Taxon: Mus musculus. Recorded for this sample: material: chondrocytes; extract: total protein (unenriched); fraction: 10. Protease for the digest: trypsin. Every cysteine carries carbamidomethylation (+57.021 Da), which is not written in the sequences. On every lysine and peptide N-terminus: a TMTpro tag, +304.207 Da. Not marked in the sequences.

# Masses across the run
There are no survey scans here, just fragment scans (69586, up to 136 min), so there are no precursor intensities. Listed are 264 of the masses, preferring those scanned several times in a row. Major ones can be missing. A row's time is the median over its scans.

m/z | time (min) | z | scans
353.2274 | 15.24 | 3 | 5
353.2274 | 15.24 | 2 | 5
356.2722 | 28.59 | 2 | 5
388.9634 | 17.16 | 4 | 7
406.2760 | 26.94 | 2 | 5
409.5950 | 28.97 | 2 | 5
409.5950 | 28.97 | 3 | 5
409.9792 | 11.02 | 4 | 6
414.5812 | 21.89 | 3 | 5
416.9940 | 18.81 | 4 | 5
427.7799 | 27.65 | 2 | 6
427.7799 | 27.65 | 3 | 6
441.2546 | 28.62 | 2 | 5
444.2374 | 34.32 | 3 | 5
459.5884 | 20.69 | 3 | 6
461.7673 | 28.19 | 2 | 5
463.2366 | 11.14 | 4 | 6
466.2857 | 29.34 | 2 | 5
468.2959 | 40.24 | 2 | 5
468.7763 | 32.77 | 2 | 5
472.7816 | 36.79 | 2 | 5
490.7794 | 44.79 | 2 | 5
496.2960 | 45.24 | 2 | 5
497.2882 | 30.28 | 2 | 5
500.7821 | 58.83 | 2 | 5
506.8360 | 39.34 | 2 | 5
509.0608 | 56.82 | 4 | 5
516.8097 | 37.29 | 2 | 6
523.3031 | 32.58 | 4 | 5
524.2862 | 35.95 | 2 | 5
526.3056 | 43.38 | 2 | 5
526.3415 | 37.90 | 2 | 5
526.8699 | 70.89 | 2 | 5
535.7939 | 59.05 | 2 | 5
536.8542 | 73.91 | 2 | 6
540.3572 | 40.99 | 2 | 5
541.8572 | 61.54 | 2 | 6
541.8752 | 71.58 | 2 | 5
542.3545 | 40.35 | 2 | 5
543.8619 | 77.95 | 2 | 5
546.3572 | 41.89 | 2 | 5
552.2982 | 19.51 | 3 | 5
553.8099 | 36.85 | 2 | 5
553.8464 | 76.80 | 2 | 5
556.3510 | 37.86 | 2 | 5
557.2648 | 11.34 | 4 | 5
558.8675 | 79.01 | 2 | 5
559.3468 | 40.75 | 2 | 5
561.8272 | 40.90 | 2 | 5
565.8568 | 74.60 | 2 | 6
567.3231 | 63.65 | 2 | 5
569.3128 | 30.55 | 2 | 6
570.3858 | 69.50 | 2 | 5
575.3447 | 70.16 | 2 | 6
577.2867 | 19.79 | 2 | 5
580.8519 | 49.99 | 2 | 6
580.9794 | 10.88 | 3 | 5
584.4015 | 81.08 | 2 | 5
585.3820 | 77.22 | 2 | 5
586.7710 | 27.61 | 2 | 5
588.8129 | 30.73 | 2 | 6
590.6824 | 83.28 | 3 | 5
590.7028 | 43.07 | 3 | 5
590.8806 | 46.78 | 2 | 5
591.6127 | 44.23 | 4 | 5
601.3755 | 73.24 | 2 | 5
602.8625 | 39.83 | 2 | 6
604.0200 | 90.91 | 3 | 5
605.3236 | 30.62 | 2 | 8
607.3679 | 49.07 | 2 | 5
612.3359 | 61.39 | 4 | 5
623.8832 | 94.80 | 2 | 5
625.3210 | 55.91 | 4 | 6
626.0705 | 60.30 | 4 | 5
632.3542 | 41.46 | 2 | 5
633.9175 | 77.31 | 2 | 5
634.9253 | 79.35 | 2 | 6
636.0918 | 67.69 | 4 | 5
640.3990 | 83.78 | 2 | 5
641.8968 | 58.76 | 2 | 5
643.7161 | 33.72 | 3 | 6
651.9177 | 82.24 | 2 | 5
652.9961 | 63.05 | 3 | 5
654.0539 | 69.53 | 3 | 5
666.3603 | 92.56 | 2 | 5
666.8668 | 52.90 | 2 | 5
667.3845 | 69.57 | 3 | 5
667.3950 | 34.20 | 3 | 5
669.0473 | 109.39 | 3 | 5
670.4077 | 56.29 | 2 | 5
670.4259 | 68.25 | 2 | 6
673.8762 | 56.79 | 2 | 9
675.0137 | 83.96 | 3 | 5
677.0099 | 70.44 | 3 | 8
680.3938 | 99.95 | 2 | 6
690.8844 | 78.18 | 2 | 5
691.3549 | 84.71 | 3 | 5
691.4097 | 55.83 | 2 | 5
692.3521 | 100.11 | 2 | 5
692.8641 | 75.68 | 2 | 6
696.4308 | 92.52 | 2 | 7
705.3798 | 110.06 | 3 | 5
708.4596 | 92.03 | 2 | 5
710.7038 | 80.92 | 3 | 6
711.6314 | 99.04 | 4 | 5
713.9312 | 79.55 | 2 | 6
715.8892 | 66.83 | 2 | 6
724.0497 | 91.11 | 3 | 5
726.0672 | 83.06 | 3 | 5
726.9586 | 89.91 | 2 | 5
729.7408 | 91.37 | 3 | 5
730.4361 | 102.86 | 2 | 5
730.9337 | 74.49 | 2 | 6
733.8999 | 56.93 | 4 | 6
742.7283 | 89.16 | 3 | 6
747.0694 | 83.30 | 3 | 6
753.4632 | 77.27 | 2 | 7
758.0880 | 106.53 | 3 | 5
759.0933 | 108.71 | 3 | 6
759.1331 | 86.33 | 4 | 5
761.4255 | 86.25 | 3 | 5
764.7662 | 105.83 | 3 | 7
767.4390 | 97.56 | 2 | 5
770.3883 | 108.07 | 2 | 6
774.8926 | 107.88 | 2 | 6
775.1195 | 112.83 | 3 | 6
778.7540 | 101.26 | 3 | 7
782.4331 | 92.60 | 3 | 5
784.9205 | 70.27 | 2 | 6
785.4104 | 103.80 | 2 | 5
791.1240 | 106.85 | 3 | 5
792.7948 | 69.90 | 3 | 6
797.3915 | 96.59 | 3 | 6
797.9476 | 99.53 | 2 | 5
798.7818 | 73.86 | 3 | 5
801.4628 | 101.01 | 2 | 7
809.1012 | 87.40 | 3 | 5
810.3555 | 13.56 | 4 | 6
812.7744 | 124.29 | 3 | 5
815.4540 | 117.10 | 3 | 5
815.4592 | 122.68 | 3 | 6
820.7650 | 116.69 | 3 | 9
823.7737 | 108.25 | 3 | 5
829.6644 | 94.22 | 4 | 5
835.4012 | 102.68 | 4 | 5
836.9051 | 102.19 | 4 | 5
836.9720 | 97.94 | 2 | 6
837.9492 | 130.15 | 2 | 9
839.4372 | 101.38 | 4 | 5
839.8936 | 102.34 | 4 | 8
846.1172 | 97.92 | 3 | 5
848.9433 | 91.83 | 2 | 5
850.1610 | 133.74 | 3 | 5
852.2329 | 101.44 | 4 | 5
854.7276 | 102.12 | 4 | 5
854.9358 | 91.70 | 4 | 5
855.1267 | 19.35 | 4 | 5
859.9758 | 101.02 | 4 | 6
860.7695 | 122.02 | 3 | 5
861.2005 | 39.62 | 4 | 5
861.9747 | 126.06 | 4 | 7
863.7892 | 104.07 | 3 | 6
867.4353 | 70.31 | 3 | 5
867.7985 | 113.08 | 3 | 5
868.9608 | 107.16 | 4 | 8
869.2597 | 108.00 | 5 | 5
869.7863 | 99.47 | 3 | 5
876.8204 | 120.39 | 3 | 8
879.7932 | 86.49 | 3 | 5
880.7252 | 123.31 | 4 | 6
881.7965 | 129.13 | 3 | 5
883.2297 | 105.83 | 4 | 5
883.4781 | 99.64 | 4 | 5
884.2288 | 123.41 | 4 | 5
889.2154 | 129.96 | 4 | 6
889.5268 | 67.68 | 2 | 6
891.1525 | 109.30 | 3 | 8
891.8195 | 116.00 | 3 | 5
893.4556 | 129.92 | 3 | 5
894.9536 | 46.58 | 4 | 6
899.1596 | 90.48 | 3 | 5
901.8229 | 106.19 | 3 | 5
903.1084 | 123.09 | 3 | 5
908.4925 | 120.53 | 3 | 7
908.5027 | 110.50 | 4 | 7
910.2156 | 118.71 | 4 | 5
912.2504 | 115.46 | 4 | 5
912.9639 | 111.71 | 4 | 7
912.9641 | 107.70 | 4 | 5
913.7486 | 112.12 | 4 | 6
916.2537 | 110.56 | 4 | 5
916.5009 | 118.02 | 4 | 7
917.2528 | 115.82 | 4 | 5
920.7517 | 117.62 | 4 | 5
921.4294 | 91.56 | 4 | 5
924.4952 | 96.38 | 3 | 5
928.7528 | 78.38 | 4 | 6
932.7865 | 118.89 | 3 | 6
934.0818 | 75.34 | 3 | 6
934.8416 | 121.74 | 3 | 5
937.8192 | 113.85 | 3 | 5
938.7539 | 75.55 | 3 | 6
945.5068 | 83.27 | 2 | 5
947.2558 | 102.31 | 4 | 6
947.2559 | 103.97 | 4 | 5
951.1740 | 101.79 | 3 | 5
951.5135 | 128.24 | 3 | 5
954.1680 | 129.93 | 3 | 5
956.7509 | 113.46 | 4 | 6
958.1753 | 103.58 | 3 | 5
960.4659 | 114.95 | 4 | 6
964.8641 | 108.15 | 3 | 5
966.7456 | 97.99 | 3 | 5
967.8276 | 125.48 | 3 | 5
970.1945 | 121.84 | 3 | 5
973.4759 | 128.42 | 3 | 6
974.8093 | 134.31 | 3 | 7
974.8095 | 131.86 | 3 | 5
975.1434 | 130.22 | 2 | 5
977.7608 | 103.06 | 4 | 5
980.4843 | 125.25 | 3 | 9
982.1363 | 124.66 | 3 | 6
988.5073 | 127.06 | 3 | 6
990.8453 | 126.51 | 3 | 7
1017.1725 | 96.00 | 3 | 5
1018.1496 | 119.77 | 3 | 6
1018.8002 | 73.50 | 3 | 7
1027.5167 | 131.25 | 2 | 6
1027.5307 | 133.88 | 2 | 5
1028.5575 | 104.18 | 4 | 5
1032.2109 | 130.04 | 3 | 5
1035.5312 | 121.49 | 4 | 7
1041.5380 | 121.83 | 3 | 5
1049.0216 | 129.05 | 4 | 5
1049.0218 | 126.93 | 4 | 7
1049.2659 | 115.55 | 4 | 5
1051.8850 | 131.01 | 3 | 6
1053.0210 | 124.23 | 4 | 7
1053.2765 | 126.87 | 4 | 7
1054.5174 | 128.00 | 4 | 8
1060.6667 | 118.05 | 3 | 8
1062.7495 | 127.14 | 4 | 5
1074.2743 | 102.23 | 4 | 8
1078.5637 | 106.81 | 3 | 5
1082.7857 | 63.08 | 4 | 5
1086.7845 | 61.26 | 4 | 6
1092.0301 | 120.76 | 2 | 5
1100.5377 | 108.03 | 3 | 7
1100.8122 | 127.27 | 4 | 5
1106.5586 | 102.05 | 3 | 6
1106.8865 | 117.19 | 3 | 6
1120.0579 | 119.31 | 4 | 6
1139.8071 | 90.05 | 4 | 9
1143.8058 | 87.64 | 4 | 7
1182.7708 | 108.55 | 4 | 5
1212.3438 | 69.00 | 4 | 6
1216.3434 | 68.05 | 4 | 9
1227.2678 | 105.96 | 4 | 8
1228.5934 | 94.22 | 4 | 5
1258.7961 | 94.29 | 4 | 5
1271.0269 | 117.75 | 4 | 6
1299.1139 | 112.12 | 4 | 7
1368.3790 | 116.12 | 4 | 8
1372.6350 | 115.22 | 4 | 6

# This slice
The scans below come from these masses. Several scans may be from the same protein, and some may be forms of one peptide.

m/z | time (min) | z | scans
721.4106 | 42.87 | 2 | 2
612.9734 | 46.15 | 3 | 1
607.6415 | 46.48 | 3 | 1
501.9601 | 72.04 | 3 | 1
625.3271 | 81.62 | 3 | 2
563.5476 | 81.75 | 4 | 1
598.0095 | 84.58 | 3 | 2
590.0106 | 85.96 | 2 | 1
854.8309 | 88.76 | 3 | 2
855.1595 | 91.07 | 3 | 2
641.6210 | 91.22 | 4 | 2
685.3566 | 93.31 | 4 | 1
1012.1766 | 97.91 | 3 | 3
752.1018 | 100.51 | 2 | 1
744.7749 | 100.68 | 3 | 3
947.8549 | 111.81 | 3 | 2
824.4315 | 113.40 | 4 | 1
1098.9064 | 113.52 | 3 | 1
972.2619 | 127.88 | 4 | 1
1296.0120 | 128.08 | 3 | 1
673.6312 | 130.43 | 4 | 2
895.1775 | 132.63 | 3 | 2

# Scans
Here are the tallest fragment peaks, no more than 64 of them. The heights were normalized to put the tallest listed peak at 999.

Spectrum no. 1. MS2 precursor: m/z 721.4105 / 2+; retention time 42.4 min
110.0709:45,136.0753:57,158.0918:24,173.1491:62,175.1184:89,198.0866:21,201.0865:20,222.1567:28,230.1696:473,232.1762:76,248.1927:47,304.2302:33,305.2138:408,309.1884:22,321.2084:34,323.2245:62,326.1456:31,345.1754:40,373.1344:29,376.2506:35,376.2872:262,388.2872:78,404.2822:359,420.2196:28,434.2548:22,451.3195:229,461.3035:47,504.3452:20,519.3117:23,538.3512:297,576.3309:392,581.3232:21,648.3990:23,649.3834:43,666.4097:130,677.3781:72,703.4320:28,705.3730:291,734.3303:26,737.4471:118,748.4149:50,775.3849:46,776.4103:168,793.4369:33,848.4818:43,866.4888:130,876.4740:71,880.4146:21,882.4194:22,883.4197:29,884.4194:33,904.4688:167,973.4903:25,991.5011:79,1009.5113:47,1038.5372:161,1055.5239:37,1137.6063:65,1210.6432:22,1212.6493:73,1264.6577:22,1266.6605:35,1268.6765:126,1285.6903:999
Possible sequences: {"VGDEAQSK": "99%"}
Fragment annotation: 451.3195 is y1 +K, 538.3512 is y2 +S, 666.4097 is y3 +Q, 737.4471 is y4 +A, 866.4888 is y5 +E, 1038.5372 is y7 +GD, 404.2822 is b1 +V, 461.3035 is b2 +G, 576.3309 is b3 +D, 705.3730 is b4 +E, 776.4103 is b5 +A, 904.4688 is b6 +Q, 991.5011 is b7 +S, 648.3990 is y3-H2O, 649.3834 is y3-NH3, 848.4818 is y5-H2O, 973.4903 is b7-H2O, 376.2872 is a1, 677.3781 is a4, 748.4149 is a5, 876.4740 is a6, 201.0865 is internal EA, 373.1344 is internal GDEA, 305.2138 is intact tag

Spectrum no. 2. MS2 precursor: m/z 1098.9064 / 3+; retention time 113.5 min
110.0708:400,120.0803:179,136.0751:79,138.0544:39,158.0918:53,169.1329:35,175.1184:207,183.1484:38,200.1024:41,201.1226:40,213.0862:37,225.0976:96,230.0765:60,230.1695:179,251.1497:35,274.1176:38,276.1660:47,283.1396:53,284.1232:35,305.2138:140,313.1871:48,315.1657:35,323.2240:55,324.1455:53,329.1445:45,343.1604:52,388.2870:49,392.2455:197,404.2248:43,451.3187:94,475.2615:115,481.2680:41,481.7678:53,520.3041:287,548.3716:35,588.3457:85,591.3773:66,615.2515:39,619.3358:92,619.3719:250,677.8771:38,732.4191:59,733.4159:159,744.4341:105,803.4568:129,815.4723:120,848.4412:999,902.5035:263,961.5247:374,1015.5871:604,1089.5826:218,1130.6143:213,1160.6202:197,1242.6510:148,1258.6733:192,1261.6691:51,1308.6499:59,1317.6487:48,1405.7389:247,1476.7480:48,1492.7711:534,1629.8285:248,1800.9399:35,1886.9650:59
Possible sequences: {"SQVNDLQATFSGIHSFQDLSAGVLAQTR": "99%"}
Fragment annotation: 175.1184 is y1 +R, 276.1660 is y2 +T, 404.2248 is y3 +Q, 475.2615 is y4 +A, 588.3457 is y5 +L, 744.4341 is y7 +GV, 815.4723 is y8 +A, 902.5035 is y9 +S, 1015.5871 is y10 +L, 1130.6143 is y11 +D, 1258.6733 is y12 +Q, 1405.7389 is y13 +F, 1492.7711 is y14 +S, 1629.8285 is y15 +H, 1886.9650 is y18 +SGI, 392.2455 is b1 +S, 520.3041 is b2 +Q, 619.3719 is b3 +V, 733.4159 is b4 +N, 848.4412 is b5 +D, 961.5247 is b6 +L, 1089.5826 is b7 +Q, 1160.6202 is b8 +A, 1261.6691 is b9 +T, 158.0918 is y1-NH3, 591.3773 is a3, 200.1024 is internal QA, 201.1226 is internal LS, 225.0976 is internal HS, 230.0765 is internal ND, 251.1497 is internal IH, 313.1871 is internal LQA, 315.1657 is internal SAGV, 329.1445 is internal VND, 343.1604 is internal NDL, 110.0708 is imm H, 120.0803 is imm F, 305.2138 is intact tag

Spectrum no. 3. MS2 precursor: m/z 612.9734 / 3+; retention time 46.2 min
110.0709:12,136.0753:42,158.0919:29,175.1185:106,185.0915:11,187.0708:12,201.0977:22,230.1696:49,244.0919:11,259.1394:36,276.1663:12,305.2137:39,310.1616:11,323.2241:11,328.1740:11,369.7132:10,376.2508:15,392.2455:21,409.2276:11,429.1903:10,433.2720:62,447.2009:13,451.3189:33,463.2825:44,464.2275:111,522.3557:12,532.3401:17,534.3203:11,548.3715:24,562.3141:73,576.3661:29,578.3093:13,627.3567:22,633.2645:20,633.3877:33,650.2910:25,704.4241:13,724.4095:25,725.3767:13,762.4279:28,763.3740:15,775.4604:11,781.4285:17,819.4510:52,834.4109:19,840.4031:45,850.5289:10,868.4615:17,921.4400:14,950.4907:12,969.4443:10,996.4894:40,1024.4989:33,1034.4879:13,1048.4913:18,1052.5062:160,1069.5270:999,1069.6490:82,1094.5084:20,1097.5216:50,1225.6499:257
Possible sequences: {"QEYDESGPSIVH[Oxidation]R": "90%"}
Fragment annotation: 175.1185 is y1 +R, 328.1740 is y2 +H[Oxidation], 627.3567 is y5 +SIV, 724.4095 is y6 +P, 781.4285 is y7 +G, 868.4615 is y8 +S, 433.2720 is b1 +Q, 562.3141 is b2 +E, 725.3767 is b3 +Y, 840.4031 is b4 +D, 969.4443 is b5 +E, 158.0919 is y1-NH3, 310.1616 is y2-H2O, 409.2276 is y3-H2O, 534.3203 is a2, 110.0709 is imm H, 136.0753 is imm Y, 305.2137 is intact tag

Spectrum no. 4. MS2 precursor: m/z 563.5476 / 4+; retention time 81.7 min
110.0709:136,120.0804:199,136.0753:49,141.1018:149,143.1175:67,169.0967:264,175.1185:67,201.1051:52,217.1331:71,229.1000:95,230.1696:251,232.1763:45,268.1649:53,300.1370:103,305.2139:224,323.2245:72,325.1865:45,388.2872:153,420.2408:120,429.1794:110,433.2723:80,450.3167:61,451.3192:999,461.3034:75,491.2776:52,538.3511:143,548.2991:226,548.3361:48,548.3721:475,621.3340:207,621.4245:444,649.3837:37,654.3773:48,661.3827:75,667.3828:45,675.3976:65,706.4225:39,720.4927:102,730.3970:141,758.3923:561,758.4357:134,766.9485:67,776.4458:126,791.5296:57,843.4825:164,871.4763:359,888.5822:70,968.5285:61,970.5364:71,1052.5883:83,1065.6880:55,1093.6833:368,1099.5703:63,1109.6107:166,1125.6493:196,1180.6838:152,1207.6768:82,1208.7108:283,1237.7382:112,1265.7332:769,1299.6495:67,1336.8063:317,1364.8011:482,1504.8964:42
Possible sequences: {"GVCHIPMAEPFCPK": "99%"}
Fragment annotation: 451.3192 is y1 +K, 548.3721 is y2 +P, 461.3034 is b2 +GV, 621.3340 is b3 +C, 758.3923 is b4 +H, 871.4763 is b5 +I, 968.5285 is b6 +P, 1099.5703 is b7 +M, 1299.6495 is b9 +AE, 730.3970 is a4, 843.4825 is a5, 300.1370 is internal PMA, 429.1794 is internal PMAE, 110.0709 is imm H, 120.0804 is imm F, 305.2139 is intact tag

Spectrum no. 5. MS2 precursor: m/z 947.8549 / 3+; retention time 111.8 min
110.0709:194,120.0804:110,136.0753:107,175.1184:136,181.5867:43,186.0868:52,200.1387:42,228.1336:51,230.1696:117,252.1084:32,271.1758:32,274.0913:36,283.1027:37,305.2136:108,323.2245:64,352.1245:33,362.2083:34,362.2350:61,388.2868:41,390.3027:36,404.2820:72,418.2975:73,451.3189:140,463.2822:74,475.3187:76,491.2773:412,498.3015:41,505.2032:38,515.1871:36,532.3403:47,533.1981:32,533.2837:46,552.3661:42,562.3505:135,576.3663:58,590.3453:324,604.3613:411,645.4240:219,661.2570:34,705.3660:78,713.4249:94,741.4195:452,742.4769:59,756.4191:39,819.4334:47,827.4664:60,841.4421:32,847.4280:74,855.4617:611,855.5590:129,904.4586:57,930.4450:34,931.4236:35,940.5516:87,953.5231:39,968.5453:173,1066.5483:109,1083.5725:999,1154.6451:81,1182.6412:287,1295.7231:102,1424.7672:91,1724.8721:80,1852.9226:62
Possible sequences: {"VAGLPLISSTYGM[Oxidation]VSAAYTSTK": "90%"}
Fragment annotation: 451.3189 is y1 +K, 552.3661 is y2 +T, 404.2820 is b1 +V, 475.3187 is b2 +A, 532.3403 is b3 +G, 645.4240 is b4 +L, 742.4769 is b5 +P, 855.5590 is b6 +L, 136.0753 is imm Y, 305.2136 is intact tag

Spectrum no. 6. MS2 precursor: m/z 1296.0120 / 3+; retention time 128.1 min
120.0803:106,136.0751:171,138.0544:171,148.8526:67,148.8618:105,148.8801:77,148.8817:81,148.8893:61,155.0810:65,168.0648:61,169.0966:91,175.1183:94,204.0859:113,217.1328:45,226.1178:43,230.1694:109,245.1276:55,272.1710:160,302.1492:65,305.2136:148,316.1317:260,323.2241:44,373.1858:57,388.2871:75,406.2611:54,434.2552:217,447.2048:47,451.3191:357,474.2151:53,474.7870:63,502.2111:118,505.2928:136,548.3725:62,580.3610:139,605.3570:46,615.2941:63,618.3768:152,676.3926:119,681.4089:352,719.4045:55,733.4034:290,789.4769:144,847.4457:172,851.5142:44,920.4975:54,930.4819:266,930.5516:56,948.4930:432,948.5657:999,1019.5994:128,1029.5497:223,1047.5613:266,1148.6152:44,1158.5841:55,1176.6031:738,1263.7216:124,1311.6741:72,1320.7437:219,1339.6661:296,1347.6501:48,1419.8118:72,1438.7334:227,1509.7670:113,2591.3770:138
Possible sequences: {"EALDNTVEYVAQNTPAM[Oxidation]WLVGPFAPGITEK": "99%"}
Fragment annotation: 451.3191 is y1 +K, 580.3610 is y2 +E, 681.4089 is y3 +T, 851.5142 is y5 +GI, 948.5657 is y6 +P, 474.7870 is y6²⁺, 1019.5994 is y7 +A, 1263.7216 is y9 +PF, 1320.7437 is y10 +G, 1419.8118 is y11 +V, 434.2552 is b1 +E, 505.2928 is b2 +A, 618.3768 is b3 +L, 733.4034 is b4 +D, 847.4457 is b5 +N, 948.4930 is b6 +T, 1047.5613 is b7 +V, 1176.6031 is b8 +E, 1339.6661 is b9 +Y, 1438.7334 is b10 +V, 1509.7670 is b11 +A, 930.5516 is y6-H2O, 930.4819 is b6-H2O, 1029.5497 is b7-H2O, 1158.5841 is b8-H2O, 406.2611 is a1, 920.4975 is a6, 1148.6152 is a8, 1311.6741 is a9, 155.0810 is internal GP, 169.0966 is internal PA, 217.1328 is internal PF-CO, 226.1178 is internal APG, 245.1276 is internal PF, 302.1492 is internal GPF, 316.1317 is internal PAM[Oxidation], 373.1858 is internal GPFA, 447.2048 is internal M[Oxidation]WL, 502.2111 is internal PAM[Oxidation]W, 615.2941 is internal PAM[Oxidation]WL, 120.0803 is imm F, 136.0751 is imm Y, 305.2136 is intact tag

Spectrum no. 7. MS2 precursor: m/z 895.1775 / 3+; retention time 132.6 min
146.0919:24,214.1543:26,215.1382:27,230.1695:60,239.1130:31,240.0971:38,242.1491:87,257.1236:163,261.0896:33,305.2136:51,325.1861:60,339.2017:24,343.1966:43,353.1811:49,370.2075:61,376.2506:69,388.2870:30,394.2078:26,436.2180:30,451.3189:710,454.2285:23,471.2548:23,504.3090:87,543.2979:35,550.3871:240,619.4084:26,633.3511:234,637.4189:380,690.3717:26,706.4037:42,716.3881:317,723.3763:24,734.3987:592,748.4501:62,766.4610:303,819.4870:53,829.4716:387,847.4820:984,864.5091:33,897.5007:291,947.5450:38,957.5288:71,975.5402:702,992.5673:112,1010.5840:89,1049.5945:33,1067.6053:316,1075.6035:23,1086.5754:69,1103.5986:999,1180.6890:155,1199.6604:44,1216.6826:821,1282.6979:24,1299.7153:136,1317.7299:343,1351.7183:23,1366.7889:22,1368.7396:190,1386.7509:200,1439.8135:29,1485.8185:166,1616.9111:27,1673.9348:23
Possible sequences: {"AQETLQQLTSVLGLMESVK": "99%"}
Fragment annotation: 451.3189 is y1 +K, 550.3871 is y2 +V, 637.4189 is y3 +S, 766.4610 is y4 +E, 897.5007 is y5 +M, 1010.5840 is y6 +L, 1067.6053 is y7 +G, 1180.6890 is y8 +L, 1366.7889 is y10 +SV, 376.2506 is b1 +A, 504.3090 is b2 +Q, 633.3511 is b3 +E, 734.3987 is b4 +T, 847.4820 is b5 +L, 975.5402 is b6 +Q, 1103.5986 is b7 +Q, 1216.6826 is b8 +L, 1317.7299 is b9 +T, 1616.9111 is b12 +SVL, 1673.9348 is b13 +G, 619.4084 is y3-H2O, 748.4501 is y4-H2O, 992.5673 is y6-H2O, 1049.5945 is y7-H2O, 716.3881 is b4-H2O, 829.4716 is b5-H2O, 957.5288 is b6-H2O, 1086.5754 is b7-NH3, 1199.6604 is b8-NH3, 1299.7153 is b9-H2O, 1386.7509 is b10-H2O, 1485.8185 is b11-H2O, 706.4037 is a4, 819.4870 is a5, 947.5450 is a6, 1075.6035 is a7, 214.1543 is internal LQ-CO, 215.1382 is internal TL, 242.1491 is internal LQ, 257.1236 is internal QQ, 261.0896 is internal ME, 325.1861 is internal TLQ-H2O, 343.1966 is internal TLQ, 370.2075 is internal LQQ, 471.2548 is internal TLQQ, 305.2136 is intact tag

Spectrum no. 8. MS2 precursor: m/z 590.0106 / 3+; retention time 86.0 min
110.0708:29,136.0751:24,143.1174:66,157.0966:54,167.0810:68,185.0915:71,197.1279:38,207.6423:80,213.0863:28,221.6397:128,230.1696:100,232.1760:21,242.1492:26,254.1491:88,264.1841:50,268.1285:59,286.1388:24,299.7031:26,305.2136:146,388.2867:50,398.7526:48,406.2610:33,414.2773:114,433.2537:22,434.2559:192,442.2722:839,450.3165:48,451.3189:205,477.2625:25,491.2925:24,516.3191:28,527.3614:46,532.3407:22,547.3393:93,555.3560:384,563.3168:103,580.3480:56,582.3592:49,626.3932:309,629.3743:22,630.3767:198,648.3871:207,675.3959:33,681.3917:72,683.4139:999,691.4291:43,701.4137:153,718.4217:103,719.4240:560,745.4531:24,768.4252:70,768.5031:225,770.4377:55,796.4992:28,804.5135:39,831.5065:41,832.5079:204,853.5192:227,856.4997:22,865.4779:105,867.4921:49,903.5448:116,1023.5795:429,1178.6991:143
Possible sequences: {"EITALAPST[Dehydrated]M[Oxidation]K": "80%", "EITALAPS[Dehydrated]TM[Oxidation]K": "5%"}
Fragment annotation, assuming the first: 451.3189 is y1 +K, 681.3917 is y3 +T[Dehydrated]M[Oxidation], 768.4252 is y4 +S, 865.4779 is y5 +P, 434.2559 is b1 +E, 547.3393 is b2 +I, 648.3871 is b3 +T, 719.4240 is b4 +A, 832.5079 is b5 +L, 903.5448 is b6 +A, 630.3767 is b3-H2O, 701.4137 is b4-H2O, 406.2610 is a1, 691.4291 is a4, 804.5135 is a5, 268.1285 is internal PST[Dehydrated], 305.2136 is intact tag

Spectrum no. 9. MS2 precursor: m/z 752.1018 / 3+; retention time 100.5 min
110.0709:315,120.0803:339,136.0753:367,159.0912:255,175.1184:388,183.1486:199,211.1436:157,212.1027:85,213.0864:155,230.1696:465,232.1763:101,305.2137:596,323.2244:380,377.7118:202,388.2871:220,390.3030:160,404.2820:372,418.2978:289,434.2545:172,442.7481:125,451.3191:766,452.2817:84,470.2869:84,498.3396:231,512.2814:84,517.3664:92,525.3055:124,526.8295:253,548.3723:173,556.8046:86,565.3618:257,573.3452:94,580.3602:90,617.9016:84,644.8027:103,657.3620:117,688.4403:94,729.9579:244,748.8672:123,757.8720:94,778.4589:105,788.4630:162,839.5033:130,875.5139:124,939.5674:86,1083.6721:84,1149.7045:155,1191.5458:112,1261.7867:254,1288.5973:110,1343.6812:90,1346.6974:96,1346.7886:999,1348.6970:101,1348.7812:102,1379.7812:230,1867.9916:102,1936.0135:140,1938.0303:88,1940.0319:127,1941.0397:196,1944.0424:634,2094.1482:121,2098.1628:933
Possible sequences: unidentified

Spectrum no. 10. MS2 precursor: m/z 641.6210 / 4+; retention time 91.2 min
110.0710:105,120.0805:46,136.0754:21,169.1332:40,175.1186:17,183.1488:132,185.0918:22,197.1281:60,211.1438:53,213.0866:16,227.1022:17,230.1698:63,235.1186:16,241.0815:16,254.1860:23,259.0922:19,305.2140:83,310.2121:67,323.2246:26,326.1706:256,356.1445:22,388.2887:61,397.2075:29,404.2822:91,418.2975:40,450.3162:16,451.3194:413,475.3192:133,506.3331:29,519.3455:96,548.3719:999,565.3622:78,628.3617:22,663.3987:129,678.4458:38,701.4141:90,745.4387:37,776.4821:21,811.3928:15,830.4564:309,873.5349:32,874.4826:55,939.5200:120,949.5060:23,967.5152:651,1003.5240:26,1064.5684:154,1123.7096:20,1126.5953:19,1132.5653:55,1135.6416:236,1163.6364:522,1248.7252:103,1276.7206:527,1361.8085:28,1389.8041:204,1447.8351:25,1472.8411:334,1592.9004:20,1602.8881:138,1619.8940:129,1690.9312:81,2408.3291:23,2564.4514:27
Possible sequences: {"VAPEEHPVLLTEAPLN[Deamidated]PK": "99%"}
Fragment annotation: 451.3194 is y1 +K, 548.3719 is y2 +P, 663.3987 is y3 +N[Deamidated], 776.4821 is y4 +L, 873.5349 is y5 +P, 404.2822 is b1 +V, 475.3192 is b2 +A, 701.4141 is b4 +PE, 830.4564 is b5 +E, 967.5152 is b6 +H, 1064.5684 is b7 +P, 1163.6364 is b8 +V, 1276.7206 is b9 +L, 1389.8041 is b10 +L, 1619.8940 is b12 +TE, 1690.9312 is b13 +A, 949.5060 is b6-H2O, 1472.8411 is b11-H2O, 939.5200 is a6, 1135.6416 is a8, 1248.7252 is a9, 1361.8085 is a10, 169.1332 is internal PV-CO, 183.1488 is internal PL-CO, 185.0918 is internal N[Deamidated]P-CO, 197.1281 is internal PV, 211.1438 is internal PL, 213.0866 is internal N[Deamidated]P, 227.1022 is internal PE, 235.1186 is internal HP, 241.0815 is internal EE-H2O, 259.0922 is internal EE, 310.2121 is internal PVL, 326.1706 is internal PLN[Deamidated], 356.1445 is internal PEE, 397.2075 is internal APLN[Deamidated], 110.0710 is imm H, 305.2140 is intact tag

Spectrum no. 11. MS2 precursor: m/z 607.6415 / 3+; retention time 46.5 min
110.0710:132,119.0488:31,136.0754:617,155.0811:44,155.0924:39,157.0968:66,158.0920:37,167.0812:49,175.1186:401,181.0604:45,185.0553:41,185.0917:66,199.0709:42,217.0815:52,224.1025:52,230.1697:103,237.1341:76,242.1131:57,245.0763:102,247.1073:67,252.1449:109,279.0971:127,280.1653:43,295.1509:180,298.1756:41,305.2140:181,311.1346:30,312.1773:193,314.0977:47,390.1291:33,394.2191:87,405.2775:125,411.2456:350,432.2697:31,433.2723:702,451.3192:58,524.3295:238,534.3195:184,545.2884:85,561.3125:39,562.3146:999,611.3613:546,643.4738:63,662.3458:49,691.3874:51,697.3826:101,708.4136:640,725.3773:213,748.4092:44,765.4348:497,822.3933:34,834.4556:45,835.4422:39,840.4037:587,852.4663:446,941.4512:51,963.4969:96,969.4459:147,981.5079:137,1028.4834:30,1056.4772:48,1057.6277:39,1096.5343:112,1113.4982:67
Relative to scan 3, the neutral mass is about 16.00 Da lighter. The peaks in common include that scan's b1, b2, b3, b4, b5 and y1. Moved by the same mass: scan 3's y2 to 312.1773, y5 to 611.3613, y6 to 708.4136, y7 to 765.4348, y8 to 852.4663.
Possible sequences: {"QEYDESGPSIVHR": "99%"}
Fragment annotation: 175.1186 is y1 +R, 312.1773 is y2 +H, 411.2456 is y3 +V, 524.3295 is y4 +I, 611.3613 is y5 +S, 708.4136 is y6 +P, 765.4348 is y7 +G, 852.4663 is y8 +S, 981.5079 is y9 +E, 1096.5343 is y10 +D, 433.2723 is b1 +Q, 562.3146 is b2 +E, 725.3773 is b3 +Y, 840.4037 is b4 +D, 969.4459 is b5 +E, 1056.4772 is b6 +S, 1113.4982 is b7 +G, 158.0920 is y1-NH3, 295.1509 is y2-NH3, 394.2191 is y3-NH3, 691.3874 is y6-NH3, 748.4092 is y7-NH3, 834.4556 is y8-H2O, 835.4422 is y8-NH3, 963.4969 is y9-H2O, 545.2884 is b2-NH3, 822.3933 is b4-H2O, 405.2775 is a1, 534.3195 is a2, 697.3826 is a3, 941.4512 is a5, 1028.4834 is a6, 155.0811 is internal GP, 157.0968 is internal PS-CO, 167.0812 is internal PS-H2O, 185.0917 is internal PS, 199.0709 is internal ES-H2O, 217.0815 is internal ES, 224.1025 is internal SGP-H2O, 237.1341 is internal VH, 242.1131 is internal SGP, 245.0763 is internal DE, 279.0971 is internal YD, 280.1653 is internal PSI-H2O, 298.1756 is internal PSI, 110.0710 is imm H, 136.0754 is imm Y, 305.2140 is intact tag

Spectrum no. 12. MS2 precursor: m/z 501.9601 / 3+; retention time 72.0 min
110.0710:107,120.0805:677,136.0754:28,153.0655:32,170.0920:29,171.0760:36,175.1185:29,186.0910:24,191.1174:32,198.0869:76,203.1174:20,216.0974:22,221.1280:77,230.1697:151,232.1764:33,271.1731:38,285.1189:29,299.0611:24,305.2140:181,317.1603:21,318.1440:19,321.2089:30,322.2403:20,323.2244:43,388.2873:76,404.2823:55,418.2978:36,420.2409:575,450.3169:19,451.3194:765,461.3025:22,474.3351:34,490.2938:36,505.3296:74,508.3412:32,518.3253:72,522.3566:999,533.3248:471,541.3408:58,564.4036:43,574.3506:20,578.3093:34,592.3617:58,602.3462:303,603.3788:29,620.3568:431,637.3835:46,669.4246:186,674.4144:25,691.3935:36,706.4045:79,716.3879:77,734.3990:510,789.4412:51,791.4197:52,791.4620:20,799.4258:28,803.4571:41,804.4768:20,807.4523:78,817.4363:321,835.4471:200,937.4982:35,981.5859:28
Possible sequences: {"DLSNTFAK": "99%"}
Fragment annotation: 451.3194 is y1 +K, 522.3566 is y2 +A, 669.4246 is y3 +F, 420.2409 is b1 +D, 533.3248 is b2 +L, 620.3568 is b3 +S, 734.3990 is b4 +N, 835.4471 is b5 +T, 602.3462 is b3-H2O, 716.3879 is b4-H2O, 817.4363 is b5-H2O, 505.3296 is a2, 592.3617 is a3, 706.4045 is a4, 807.4523 is a5, 198.0869 is internal NT-H2O, 216.0974 is internal NT, 120.0805 is imm F, 305.2140 is intact tag

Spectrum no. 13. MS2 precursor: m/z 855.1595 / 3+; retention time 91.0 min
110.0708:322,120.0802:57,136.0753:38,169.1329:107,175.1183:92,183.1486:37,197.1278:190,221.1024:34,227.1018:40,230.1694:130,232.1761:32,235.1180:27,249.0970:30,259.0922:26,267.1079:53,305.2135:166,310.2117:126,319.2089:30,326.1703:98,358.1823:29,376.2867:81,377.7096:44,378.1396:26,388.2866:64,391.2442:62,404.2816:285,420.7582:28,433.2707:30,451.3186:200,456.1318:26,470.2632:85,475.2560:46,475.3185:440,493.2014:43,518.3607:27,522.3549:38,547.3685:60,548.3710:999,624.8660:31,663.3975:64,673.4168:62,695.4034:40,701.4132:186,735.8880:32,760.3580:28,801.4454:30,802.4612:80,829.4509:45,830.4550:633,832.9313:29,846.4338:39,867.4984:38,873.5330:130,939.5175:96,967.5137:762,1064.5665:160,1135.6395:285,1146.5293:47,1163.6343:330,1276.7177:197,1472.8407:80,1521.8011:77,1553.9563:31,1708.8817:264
The same neutral mass as scan 10, at another charge and at about the same time. Recurring here: scan 10's b6, b7, b8, b9, y1, y2, y3 and y5.
Possible sequences: {"VAPEEHPVLLTEAPLN[Deamidated]PK": "99%"}
Fragment annotation: 451.3186 is y1 +K, 548.3710 is y2 +P, 663.3975 is y3 +N[Deamidated], 873.5330 is y5 +PL, 404.2816 is b1 +V, 475.3185 is b2 +A, 701.4132 is b4 +PE, 830.4550 is b5 +E, 967.5137 is b6 +H, 1064.5665 is b7 +P, 1163.6343 is b8 +V, 1276.7177 is b9 +L, 695.4034 is b10²⁺ +L, 475.2560 is b6-H2O²⁺, 1472.8407 is b11-H2O, 801.4454 is b12-H2O²⁺, 376.2867 is a1, 673.4168 is a4, 802.4612 is a5, 939.5175 is a6, 1135.6395 is a8, 169.1329 is internal PV-CO, 197.1278 is internal PV, 227.1018 is internal PE, 235.1180 is internal HP, 249.0970 is internal EH-H2O, 259.0922 is internal EE, 267.1079 is internal EH, 310.2117 is internal PVL, 326.1703 is internal PLN[Deamidated], 493.2014 is internal PEEH, 110.0708 is imm H, 305.2135 is intact tag

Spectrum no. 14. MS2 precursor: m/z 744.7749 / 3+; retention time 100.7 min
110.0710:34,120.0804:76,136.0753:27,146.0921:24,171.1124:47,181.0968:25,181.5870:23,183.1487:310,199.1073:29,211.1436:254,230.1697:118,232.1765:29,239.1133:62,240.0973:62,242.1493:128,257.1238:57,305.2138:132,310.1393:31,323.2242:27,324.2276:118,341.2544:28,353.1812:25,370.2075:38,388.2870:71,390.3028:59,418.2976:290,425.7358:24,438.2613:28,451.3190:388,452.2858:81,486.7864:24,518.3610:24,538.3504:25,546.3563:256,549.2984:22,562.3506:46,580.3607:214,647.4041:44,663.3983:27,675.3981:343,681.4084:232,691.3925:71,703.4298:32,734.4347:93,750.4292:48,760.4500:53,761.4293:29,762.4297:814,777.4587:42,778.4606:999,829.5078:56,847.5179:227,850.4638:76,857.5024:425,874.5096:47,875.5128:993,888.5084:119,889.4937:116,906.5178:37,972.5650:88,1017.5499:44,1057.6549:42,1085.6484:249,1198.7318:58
Possible sequences: {"LQESLPILQQPTEK": "99%"}
Fragment annotation: 451.3190 is y1 +K, 580.3607 is y2 +E, 681.4084 is y3 +T, 778.4606 is y4 +P, 906.5178 is y5 +Q, 418.2976 is b1 +L, 546.3563 is b2 +Q, 675.3981 is b3 +E, 762.4297 is b4 +S, 875.5128 is b5 +L, 972.5650 is b6 +P, 1085.6484 is b7 +I, 1198.7318 is b8 +L, 562.3506 is y2-H2O, 663.3983 is y3-H2O, 760.4500 is y4-H2O, 761.4293 is y4-NH3, 888.5084 is y5-H2O, 889.4937 is y5-NH3, 1017.5499 is y6-NH3, 857.5024 is b5-H2O, 390.3028 is a1, 518.3610 is a2, 647.4041 is a3, 734.4347 is a4, 847.5179 is a5, 1057.6549 is a7, 171.1124 is internal PT-CO, 181.0968 is internal PT-H2O, 183.1487 is internal LP-CO, 199.1073 is internal PT, 211.1436 is internal LP, 242.1493 is internal LQ, 257.1238 is internal QQ, 324.2276 is internal LPI, 370.2075 is internal LQQ, 452.2858 is internal PILQ, 305.2138 is intact tag

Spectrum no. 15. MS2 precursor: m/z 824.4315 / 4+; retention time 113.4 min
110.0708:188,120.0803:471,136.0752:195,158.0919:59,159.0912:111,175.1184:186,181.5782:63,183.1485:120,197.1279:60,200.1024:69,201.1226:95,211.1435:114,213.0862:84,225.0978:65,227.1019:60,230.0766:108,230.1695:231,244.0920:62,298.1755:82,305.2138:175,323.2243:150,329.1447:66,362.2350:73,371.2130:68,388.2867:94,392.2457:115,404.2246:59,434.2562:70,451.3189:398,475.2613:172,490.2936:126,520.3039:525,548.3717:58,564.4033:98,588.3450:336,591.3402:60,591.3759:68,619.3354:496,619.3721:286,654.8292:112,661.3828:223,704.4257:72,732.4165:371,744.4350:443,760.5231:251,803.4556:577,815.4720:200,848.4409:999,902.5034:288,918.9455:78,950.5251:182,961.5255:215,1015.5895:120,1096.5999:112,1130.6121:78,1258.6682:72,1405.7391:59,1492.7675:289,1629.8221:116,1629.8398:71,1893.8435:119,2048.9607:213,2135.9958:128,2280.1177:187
Same neutral mass as scan 2, in a different charge state and at about the same time. Shared peaks include that scan's y8, y9, y10, y11, y12, y13, y14 and y15.
Possible sequences: {"SQVNDLQATFSGIHSFQDLSAGVLAQTR": "99%"}
Fragment annotation: 175.1184 is y1 +R, 404.2246 is y3 +QT, 475.2613 is y4 +A, 588.3450 is y5 +L, 744.4350 is y7 +GV, 815.4720 is y8 +A, 902.5034 is y9 +S, 1015.5895 is y10 +L, 1130.6121 is y11 +D, 1258.6682 is y12 +Q, 1405.7391 is y13 +F, 1492.7675 is y14 +S, 1629.8398 is y15 +H, 392.2457 is b1 +S, 520.3039 is b2 +Q, 619.3721 is b3 +V, 848.4409 is b5 +ND, 961.5255 is b6 +L, 2280.1177 is b18, 158.0919 is y1-NH3, 591.3759 is a3, 200.1024 is internal QA, 201.1226 is internal LS, 225.0978 is internal HS, 230.0766 is internal ND, 244.0920 is internal QD, 329.1447 is internal VND, 110.0708 is imm H, 120.0803 is imm F, 305.2138 is intact tag

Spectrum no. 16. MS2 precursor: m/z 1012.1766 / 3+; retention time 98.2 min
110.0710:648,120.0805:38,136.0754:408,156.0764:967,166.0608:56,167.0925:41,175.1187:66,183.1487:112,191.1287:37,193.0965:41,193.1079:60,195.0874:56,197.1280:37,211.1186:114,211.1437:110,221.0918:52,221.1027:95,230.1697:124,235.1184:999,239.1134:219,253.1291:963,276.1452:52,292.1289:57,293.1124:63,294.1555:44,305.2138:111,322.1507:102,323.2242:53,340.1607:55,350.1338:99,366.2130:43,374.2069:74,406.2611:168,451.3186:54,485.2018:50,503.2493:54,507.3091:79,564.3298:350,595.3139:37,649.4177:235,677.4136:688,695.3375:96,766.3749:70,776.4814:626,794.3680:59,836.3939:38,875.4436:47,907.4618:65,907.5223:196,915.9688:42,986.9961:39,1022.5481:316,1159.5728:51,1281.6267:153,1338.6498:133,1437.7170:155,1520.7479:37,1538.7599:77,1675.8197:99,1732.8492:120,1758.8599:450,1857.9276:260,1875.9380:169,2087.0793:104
Possible sequences: {"TTGIVMDSGDGVTHTVPIYEGYALPH": "99%"}
Fragment annotation: 156.0764 is y1 +H, 253.1291 is y2 +P, 366.2130 is y3 +L, 1159.5728 is y10, 406.2611 is b1 +T, 507.3091 is b2 +T, 564.3298 is b3 +G, 677.4136 is b4 +I, 776.4814 is b5 +V, 907.5223 is b6 +M, 1022.5481 is b7 +D, 1281.6267 is b10 +SGD, 1338.6498 is b11 +G, 1437.7170 is b12 +V, 1538.7599 is b13 +T, 1675.8197 is b14 +H, 1875.9380 is b16 +TV, 986.9961 is b17²⁺ +P, 235.1184 is y2-H2O, 1520.7479 is b13-H2O, 1758.8599 is b15-H2O, 1857.9276 is b16-H2O, 649.4177 is a4, 183.1487 is internal PI-CO, 193.0965 is internal GY-CO, 197.1280 is internal VP, 211.1186 is internal TH-CO, 211.1437 is internal PI, 221.0918 is internal GY, 221.1027 is internal TH-H2O, 239.1134 is internal TH, 292.1289 is internal GYA, 293.1124 is internal YE, 322.1507 is internal THT-H2O, 340.1607 is internal THT, 350.1338 is internal YEG, 374.2069 is internal PIY, 503.2493 is internal PIYE, 110.0710 is imm H, 136.0754 is imm Y, 305.2138 is intact tag

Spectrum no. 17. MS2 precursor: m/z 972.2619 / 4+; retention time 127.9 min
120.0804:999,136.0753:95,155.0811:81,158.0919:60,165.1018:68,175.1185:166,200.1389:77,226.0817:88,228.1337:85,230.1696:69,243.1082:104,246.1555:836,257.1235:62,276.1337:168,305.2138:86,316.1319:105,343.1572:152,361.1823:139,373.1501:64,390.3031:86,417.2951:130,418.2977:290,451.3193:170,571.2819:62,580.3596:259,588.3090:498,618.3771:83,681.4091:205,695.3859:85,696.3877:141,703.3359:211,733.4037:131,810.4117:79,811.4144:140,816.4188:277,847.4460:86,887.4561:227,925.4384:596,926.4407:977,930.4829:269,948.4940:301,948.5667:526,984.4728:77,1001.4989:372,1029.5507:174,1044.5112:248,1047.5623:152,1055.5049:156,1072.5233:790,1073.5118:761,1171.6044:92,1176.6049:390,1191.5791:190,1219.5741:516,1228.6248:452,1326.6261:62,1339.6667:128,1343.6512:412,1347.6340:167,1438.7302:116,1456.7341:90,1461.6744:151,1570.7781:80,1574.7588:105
Same neutral mass as scan 6, in a different charge state and at about the same time. Recurring here: scan 6's b7, b8, b9, b10, y1, y2, y3 and y6.
Possible sequences: {"EALDNTVEYVAQNTPAM[Oxidation]WLVGPFAPGITEK": "90%"}
Fragment annotation: 451.3193 is y1 +K, 580.3596 is y2 +E, 681.4091 is y3 +T, 948.5667 is y6 +PGI, 618.3771 is b3 +EAL, 733.4037 is b4 +D, 847.4460 is b5 +N, 948.4940 is b6 +T, 1047.5623 is b7 +V, 1176.6049 is b8 +E, 1339.6667 is b9 +Y, 1438.7302 is b10 +V, 930.4829 is b6-H2O, 1029.5507 is b7-H2O, 316.1319 is internal PAM[Oxidation], 120.0804 is imm F, 136.0753 is imm Y, 305.2138 is intact tag

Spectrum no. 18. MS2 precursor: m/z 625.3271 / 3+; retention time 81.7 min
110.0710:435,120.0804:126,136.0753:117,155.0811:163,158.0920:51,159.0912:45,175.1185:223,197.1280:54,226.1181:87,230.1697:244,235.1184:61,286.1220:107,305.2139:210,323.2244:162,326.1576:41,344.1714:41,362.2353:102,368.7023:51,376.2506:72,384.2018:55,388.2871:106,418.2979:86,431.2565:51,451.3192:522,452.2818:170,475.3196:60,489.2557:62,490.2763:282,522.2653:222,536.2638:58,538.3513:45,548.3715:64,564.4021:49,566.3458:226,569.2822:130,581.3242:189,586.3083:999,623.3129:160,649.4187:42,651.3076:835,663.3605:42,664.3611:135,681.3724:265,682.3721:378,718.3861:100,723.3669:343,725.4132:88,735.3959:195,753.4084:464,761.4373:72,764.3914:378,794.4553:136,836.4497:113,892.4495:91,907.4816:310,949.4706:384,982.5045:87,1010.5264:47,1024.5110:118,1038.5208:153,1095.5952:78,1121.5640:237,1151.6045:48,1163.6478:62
Possible sequences: {"FETAPGMIHPGAWR": "99%"}
Fragment annotation: 175.1185 is y1 +R, 489.2557 is y4 +GAW, 586.3083 is y5 +P, 723.3669 is y6 +H, 836.4497 is y7 +I, 1024.5110 is y9 +GM, 1121.5640 is y10 +P, 452.2818 is b1 +F, 581.3242 is b2 +E, 682.3721 is b3 +T, 753.4084 is b4 +A, 907.4816 is b6 +PG, 1038.5208 is b7 +M, 1151.6045 is b8 +I, 158.0920 is y1-NH3, 344.1714 is y2-NH3, 569.2822 is y5-NH3, 664.3611 is b3-H2O, 735.3959 is b4-H2O, 725.4132 is a4, 1010.5264 is a7, 155.0811 is internal PG, 226.1181 is internal APG, 235.1184 is internal HP, 286.1220 is internal PGM, 536.2638 is internal PGMIH, 110.0710 is imm H, 120.0804 is imm F, 159.0912 is imm W, 305.2139 is intact tag

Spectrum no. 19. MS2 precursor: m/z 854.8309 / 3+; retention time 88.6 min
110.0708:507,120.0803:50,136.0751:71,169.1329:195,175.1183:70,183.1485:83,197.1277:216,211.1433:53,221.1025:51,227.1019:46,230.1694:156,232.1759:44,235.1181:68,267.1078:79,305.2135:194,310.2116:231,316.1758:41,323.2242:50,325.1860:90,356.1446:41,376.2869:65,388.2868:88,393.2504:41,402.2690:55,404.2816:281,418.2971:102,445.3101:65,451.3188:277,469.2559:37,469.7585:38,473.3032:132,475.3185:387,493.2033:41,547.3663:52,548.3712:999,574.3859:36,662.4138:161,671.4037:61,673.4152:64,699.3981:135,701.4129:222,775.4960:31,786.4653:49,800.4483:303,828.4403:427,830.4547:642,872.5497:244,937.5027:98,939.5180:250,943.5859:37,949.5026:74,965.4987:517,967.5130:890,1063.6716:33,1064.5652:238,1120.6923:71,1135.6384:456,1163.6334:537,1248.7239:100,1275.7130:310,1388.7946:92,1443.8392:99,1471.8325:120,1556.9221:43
Relative to scan 10, this peptide measures about 0.98 Da lighter. Recurring here: scan 10's b2, b4, b5, b6, b7, b8, y1 and y2. Shifted by that mass: that scan's y3 to 662.4138, y4 to 775.4960, y5 to 872.5497.
Possible sequences: {"VAPEEHPVLLTEAPLNPK": "99%"}
Fragment annotation: 451.3188 is y1 +K, 548.3712 is y2 +P, 662.4138 is y3 +N, 775.4960 is y4 +L, 872.5497 is y5 +P, 943.5859 is y6 +A, 404.2816 is b1 +V, 475.3185 is b2 +A, 701.4129 is b4 +PE, 830.4547 is b5 +E, 967.5130 is b6 +H, 1064.5652 is b7 +P, 1163.6334 is b8 +V, 949.5026 is b6-H2O, 376.2869 is a1, 673.4152 is a4, 939.5180 is a6, 1135.6384 is a8, 169.1329 is internal PV-CO, 183.1485 is internal PL-CO, 197.1277 is internal PV, 211.1433 is internal PL, 227.1019 is internal PE, 235.1181 is internal HP, 267.1078 is internal EH, 310.2116 is internal PVL, 325.1860 is internal PLN, 356.1446 is internal PEE, 493.2033 is internal PEEH, 110.0708 is imm H, 305.2135 is intact tag

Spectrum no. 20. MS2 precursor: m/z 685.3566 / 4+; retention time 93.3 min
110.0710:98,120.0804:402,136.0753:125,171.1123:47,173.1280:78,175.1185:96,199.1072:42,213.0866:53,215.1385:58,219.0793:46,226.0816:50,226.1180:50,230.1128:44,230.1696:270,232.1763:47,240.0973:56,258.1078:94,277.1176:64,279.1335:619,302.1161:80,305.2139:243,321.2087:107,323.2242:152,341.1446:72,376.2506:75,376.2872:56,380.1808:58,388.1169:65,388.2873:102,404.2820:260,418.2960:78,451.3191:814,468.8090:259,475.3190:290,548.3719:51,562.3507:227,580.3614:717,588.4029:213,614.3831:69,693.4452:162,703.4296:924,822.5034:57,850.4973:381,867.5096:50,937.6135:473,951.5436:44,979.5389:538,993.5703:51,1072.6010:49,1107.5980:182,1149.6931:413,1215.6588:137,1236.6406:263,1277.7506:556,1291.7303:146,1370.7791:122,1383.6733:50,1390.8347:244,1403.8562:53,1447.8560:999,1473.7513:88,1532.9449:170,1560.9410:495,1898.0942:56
Possible sequences: {"VALDFEQEM[Oxidation]ATAASSSSLEK": "99%"}
Fragment annotation: 451.3191 is y1 +K, 580.3614 is y2 +E, 693.4452 is y3 +L, 867.5096 is y5 +SS, 404.2820 is b1 +V, 475.3190 is b2 +A, 588.4029 is b3 +L, 703.4296 is b4 +D, 850.4973 is b5 +F, 979.5389 is b6 +E, 1107.5980 is b7 +Q, 1236.6406 is b8 +E, 1383.6733 is b9 +M[Oxidation], 562.3507 is y2-H2O, 376.2872 is a1, 822.5034 is a5, 951.5436 is a6, 219.0793 is internal M[Oxidation]A, 230.1128 is internal AAS, 240.0973 is internal EQ-H2O, 258.1078 is internal EQ, 277.1176 is internal FE, 120.0804 is imm F, 305.2139 is intact tag

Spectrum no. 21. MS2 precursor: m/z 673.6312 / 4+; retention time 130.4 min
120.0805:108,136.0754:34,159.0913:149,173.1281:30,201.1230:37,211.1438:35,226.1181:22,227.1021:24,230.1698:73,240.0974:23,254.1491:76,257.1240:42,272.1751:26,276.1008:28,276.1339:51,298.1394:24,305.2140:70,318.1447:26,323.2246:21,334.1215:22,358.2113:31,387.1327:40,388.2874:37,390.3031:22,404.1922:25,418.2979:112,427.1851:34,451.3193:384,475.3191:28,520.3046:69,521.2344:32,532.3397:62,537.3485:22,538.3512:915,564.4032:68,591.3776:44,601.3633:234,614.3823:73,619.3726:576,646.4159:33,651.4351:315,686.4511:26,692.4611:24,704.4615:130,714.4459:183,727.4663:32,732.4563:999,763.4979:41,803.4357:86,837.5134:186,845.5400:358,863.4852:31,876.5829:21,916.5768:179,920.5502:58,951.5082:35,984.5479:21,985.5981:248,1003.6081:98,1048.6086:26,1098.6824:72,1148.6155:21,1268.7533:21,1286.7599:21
Possible sequences: {"IGGSILASLSTFQQM[Oxidation]WISK": "99%"}
Fragment annotation: 451.3193 is y1 +K, 538.3512 is y2 +S, 651.4351 is y3 +I, 837.5134 is y4 +W, 984.5479 is y5 +M[Oxidation], 418.2979 is b1 +I, 475.3191 is b2 +G, 532.3397 is b3 +G, 619.3726 is b4 +S, 732.4563 is b5 +I, 845.5400 is b6 +L, 916.5768 is b7 +A, 1003.6081 is b8 +S, 920.5502 is y5-CH4SO, 1048.6086 is y6-CH4SO, 601.3633 is b4-H2O, 714.4459 is b5-H2O, 985.5981 is b8-H2O, 1098.6824 is b9-H2O, 1286.7599 is b11-H2O, 390.3031 is a1, 591.3776 is a4, 704.4615 is a5, 173.1281 is internal SI-CO, 201.1230 is internal SI, 257.1240 is internal QQ, 276.1008 is internal QM[Oxidation], 276.1339 is internal FQ, 334.1215 is internal M[Oxidation]W, 404.1922 is internal FQQ, 120.0805 is imm F, 159.0913 is imm W, 305.2140 is intact tag

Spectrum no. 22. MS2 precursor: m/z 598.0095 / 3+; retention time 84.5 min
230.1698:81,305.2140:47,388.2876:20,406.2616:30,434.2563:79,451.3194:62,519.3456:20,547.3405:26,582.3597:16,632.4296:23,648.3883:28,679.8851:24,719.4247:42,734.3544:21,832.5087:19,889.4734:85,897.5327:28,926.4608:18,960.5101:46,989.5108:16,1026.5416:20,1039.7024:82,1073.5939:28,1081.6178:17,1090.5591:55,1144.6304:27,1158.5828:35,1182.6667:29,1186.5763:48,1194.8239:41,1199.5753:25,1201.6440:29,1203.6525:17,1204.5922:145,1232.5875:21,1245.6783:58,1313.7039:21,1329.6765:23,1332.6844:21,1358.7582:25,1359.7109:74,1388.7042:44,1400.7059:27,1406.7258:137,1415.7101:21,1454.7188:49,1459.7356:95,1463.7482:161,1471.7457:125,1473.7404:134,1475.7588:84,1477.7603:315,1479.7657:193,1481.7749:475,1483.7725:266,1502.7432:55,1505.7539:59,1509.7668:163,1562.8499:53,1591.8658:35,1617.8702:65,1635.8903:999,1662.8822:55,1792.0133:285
Possible sequences: unknown

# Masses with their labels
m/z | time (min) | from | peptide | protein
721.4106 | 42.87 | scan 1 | VGDEAQSK | Actg1 (or a close relative)
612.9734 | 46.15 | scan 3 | QEYDESGPSIVH[Oxidation]R | Actg1 (or a close relative)
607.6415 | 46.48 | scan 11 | QEYDESGPSIVHR | Actg1 (or a close relative)
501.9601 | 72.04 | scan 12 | DLSNTFAK | Stx5
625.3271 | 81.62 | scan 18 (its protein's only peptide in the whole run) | FETAPGMIHPGAWR | Ubap2l (rests on one peptide)
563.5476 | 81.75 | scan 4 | GVCHIPMAEPFCPK | Mtap
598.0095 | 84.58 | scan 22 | no label | -
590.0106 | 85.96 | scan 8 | EITALAPST[Dehydrated]M[Oxidation]K (site uncertain) | Actg1 (or a close relative)
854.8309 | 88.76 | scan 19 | VAPEEHPVLLTEAPLNPK | Actg1 (or a close relative)
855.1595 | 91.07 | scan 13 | VAPEEHPVLLTEAPLN[Deamidated]PK | Actg1 (or a close relative)
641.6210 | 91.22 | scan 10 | VAPEEHPVLLTEAPLN[Deamidated]PK | Actg1 (or a close relative)
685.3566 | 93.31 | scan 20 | VALDFEQEM[Oxidation]ATAASSSSLEK | Actg1 (or a close relative)
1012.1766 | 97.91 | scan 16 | TTGIVMDSGDGVTHTVPIYEGYALPH | Actg1 (or a close relative)
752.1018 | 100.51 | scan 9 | no label | -
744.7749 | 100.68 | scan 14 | LQESLPILQQPTEK | Plin3
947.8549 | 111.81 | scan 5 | VAGLPLISSTYGM[Oxidation]VSAAYTSTK | Plin3
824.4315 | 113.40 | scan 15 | SQVNDLQATFSGIHSFQDLSAGVLAQTR | Plin3
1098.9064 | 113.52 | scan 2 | SQVNDLQATFSGIHSFQDLSAGVLAQTR | Plin3
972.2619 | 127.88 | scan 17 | EALDNTVEYVAQNTPAM[Oxidation]WLVGPFAPGITEK | Plin3
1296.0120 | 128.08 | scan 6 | EALDNTVEYVAQNTPAM[Oxidation]WLVGPFAPGITEK | Plin3
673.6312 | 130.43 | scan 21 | IGGSILASLSTFQQM[Oxidation]WISK | Actg1 (or a close relative)
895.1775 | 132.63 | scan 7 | AQETLQQLTSVLGLMESVK | Plin3

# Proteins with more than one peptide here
- Scans 1, 3, 8, 10, 11, 13, 16, 19, 20 and 21: 7 peptides of Actin, cytoplasmic 2 (Actg1, P63260). These scans cover residues 54-61, 96-113, 148-173, 219-238, 316-326 and 341-372 of its 375 residues. Each could also come from a close relative.
- Scans 2, 5, 6, 7, 14, 15 and 17: 5 peptides of Perilipin-3 (Plin3, Q9DBG5). These scans cover residues 29-50, 103-116, 269-287, 368-395 and 403-432 of its 437 residues.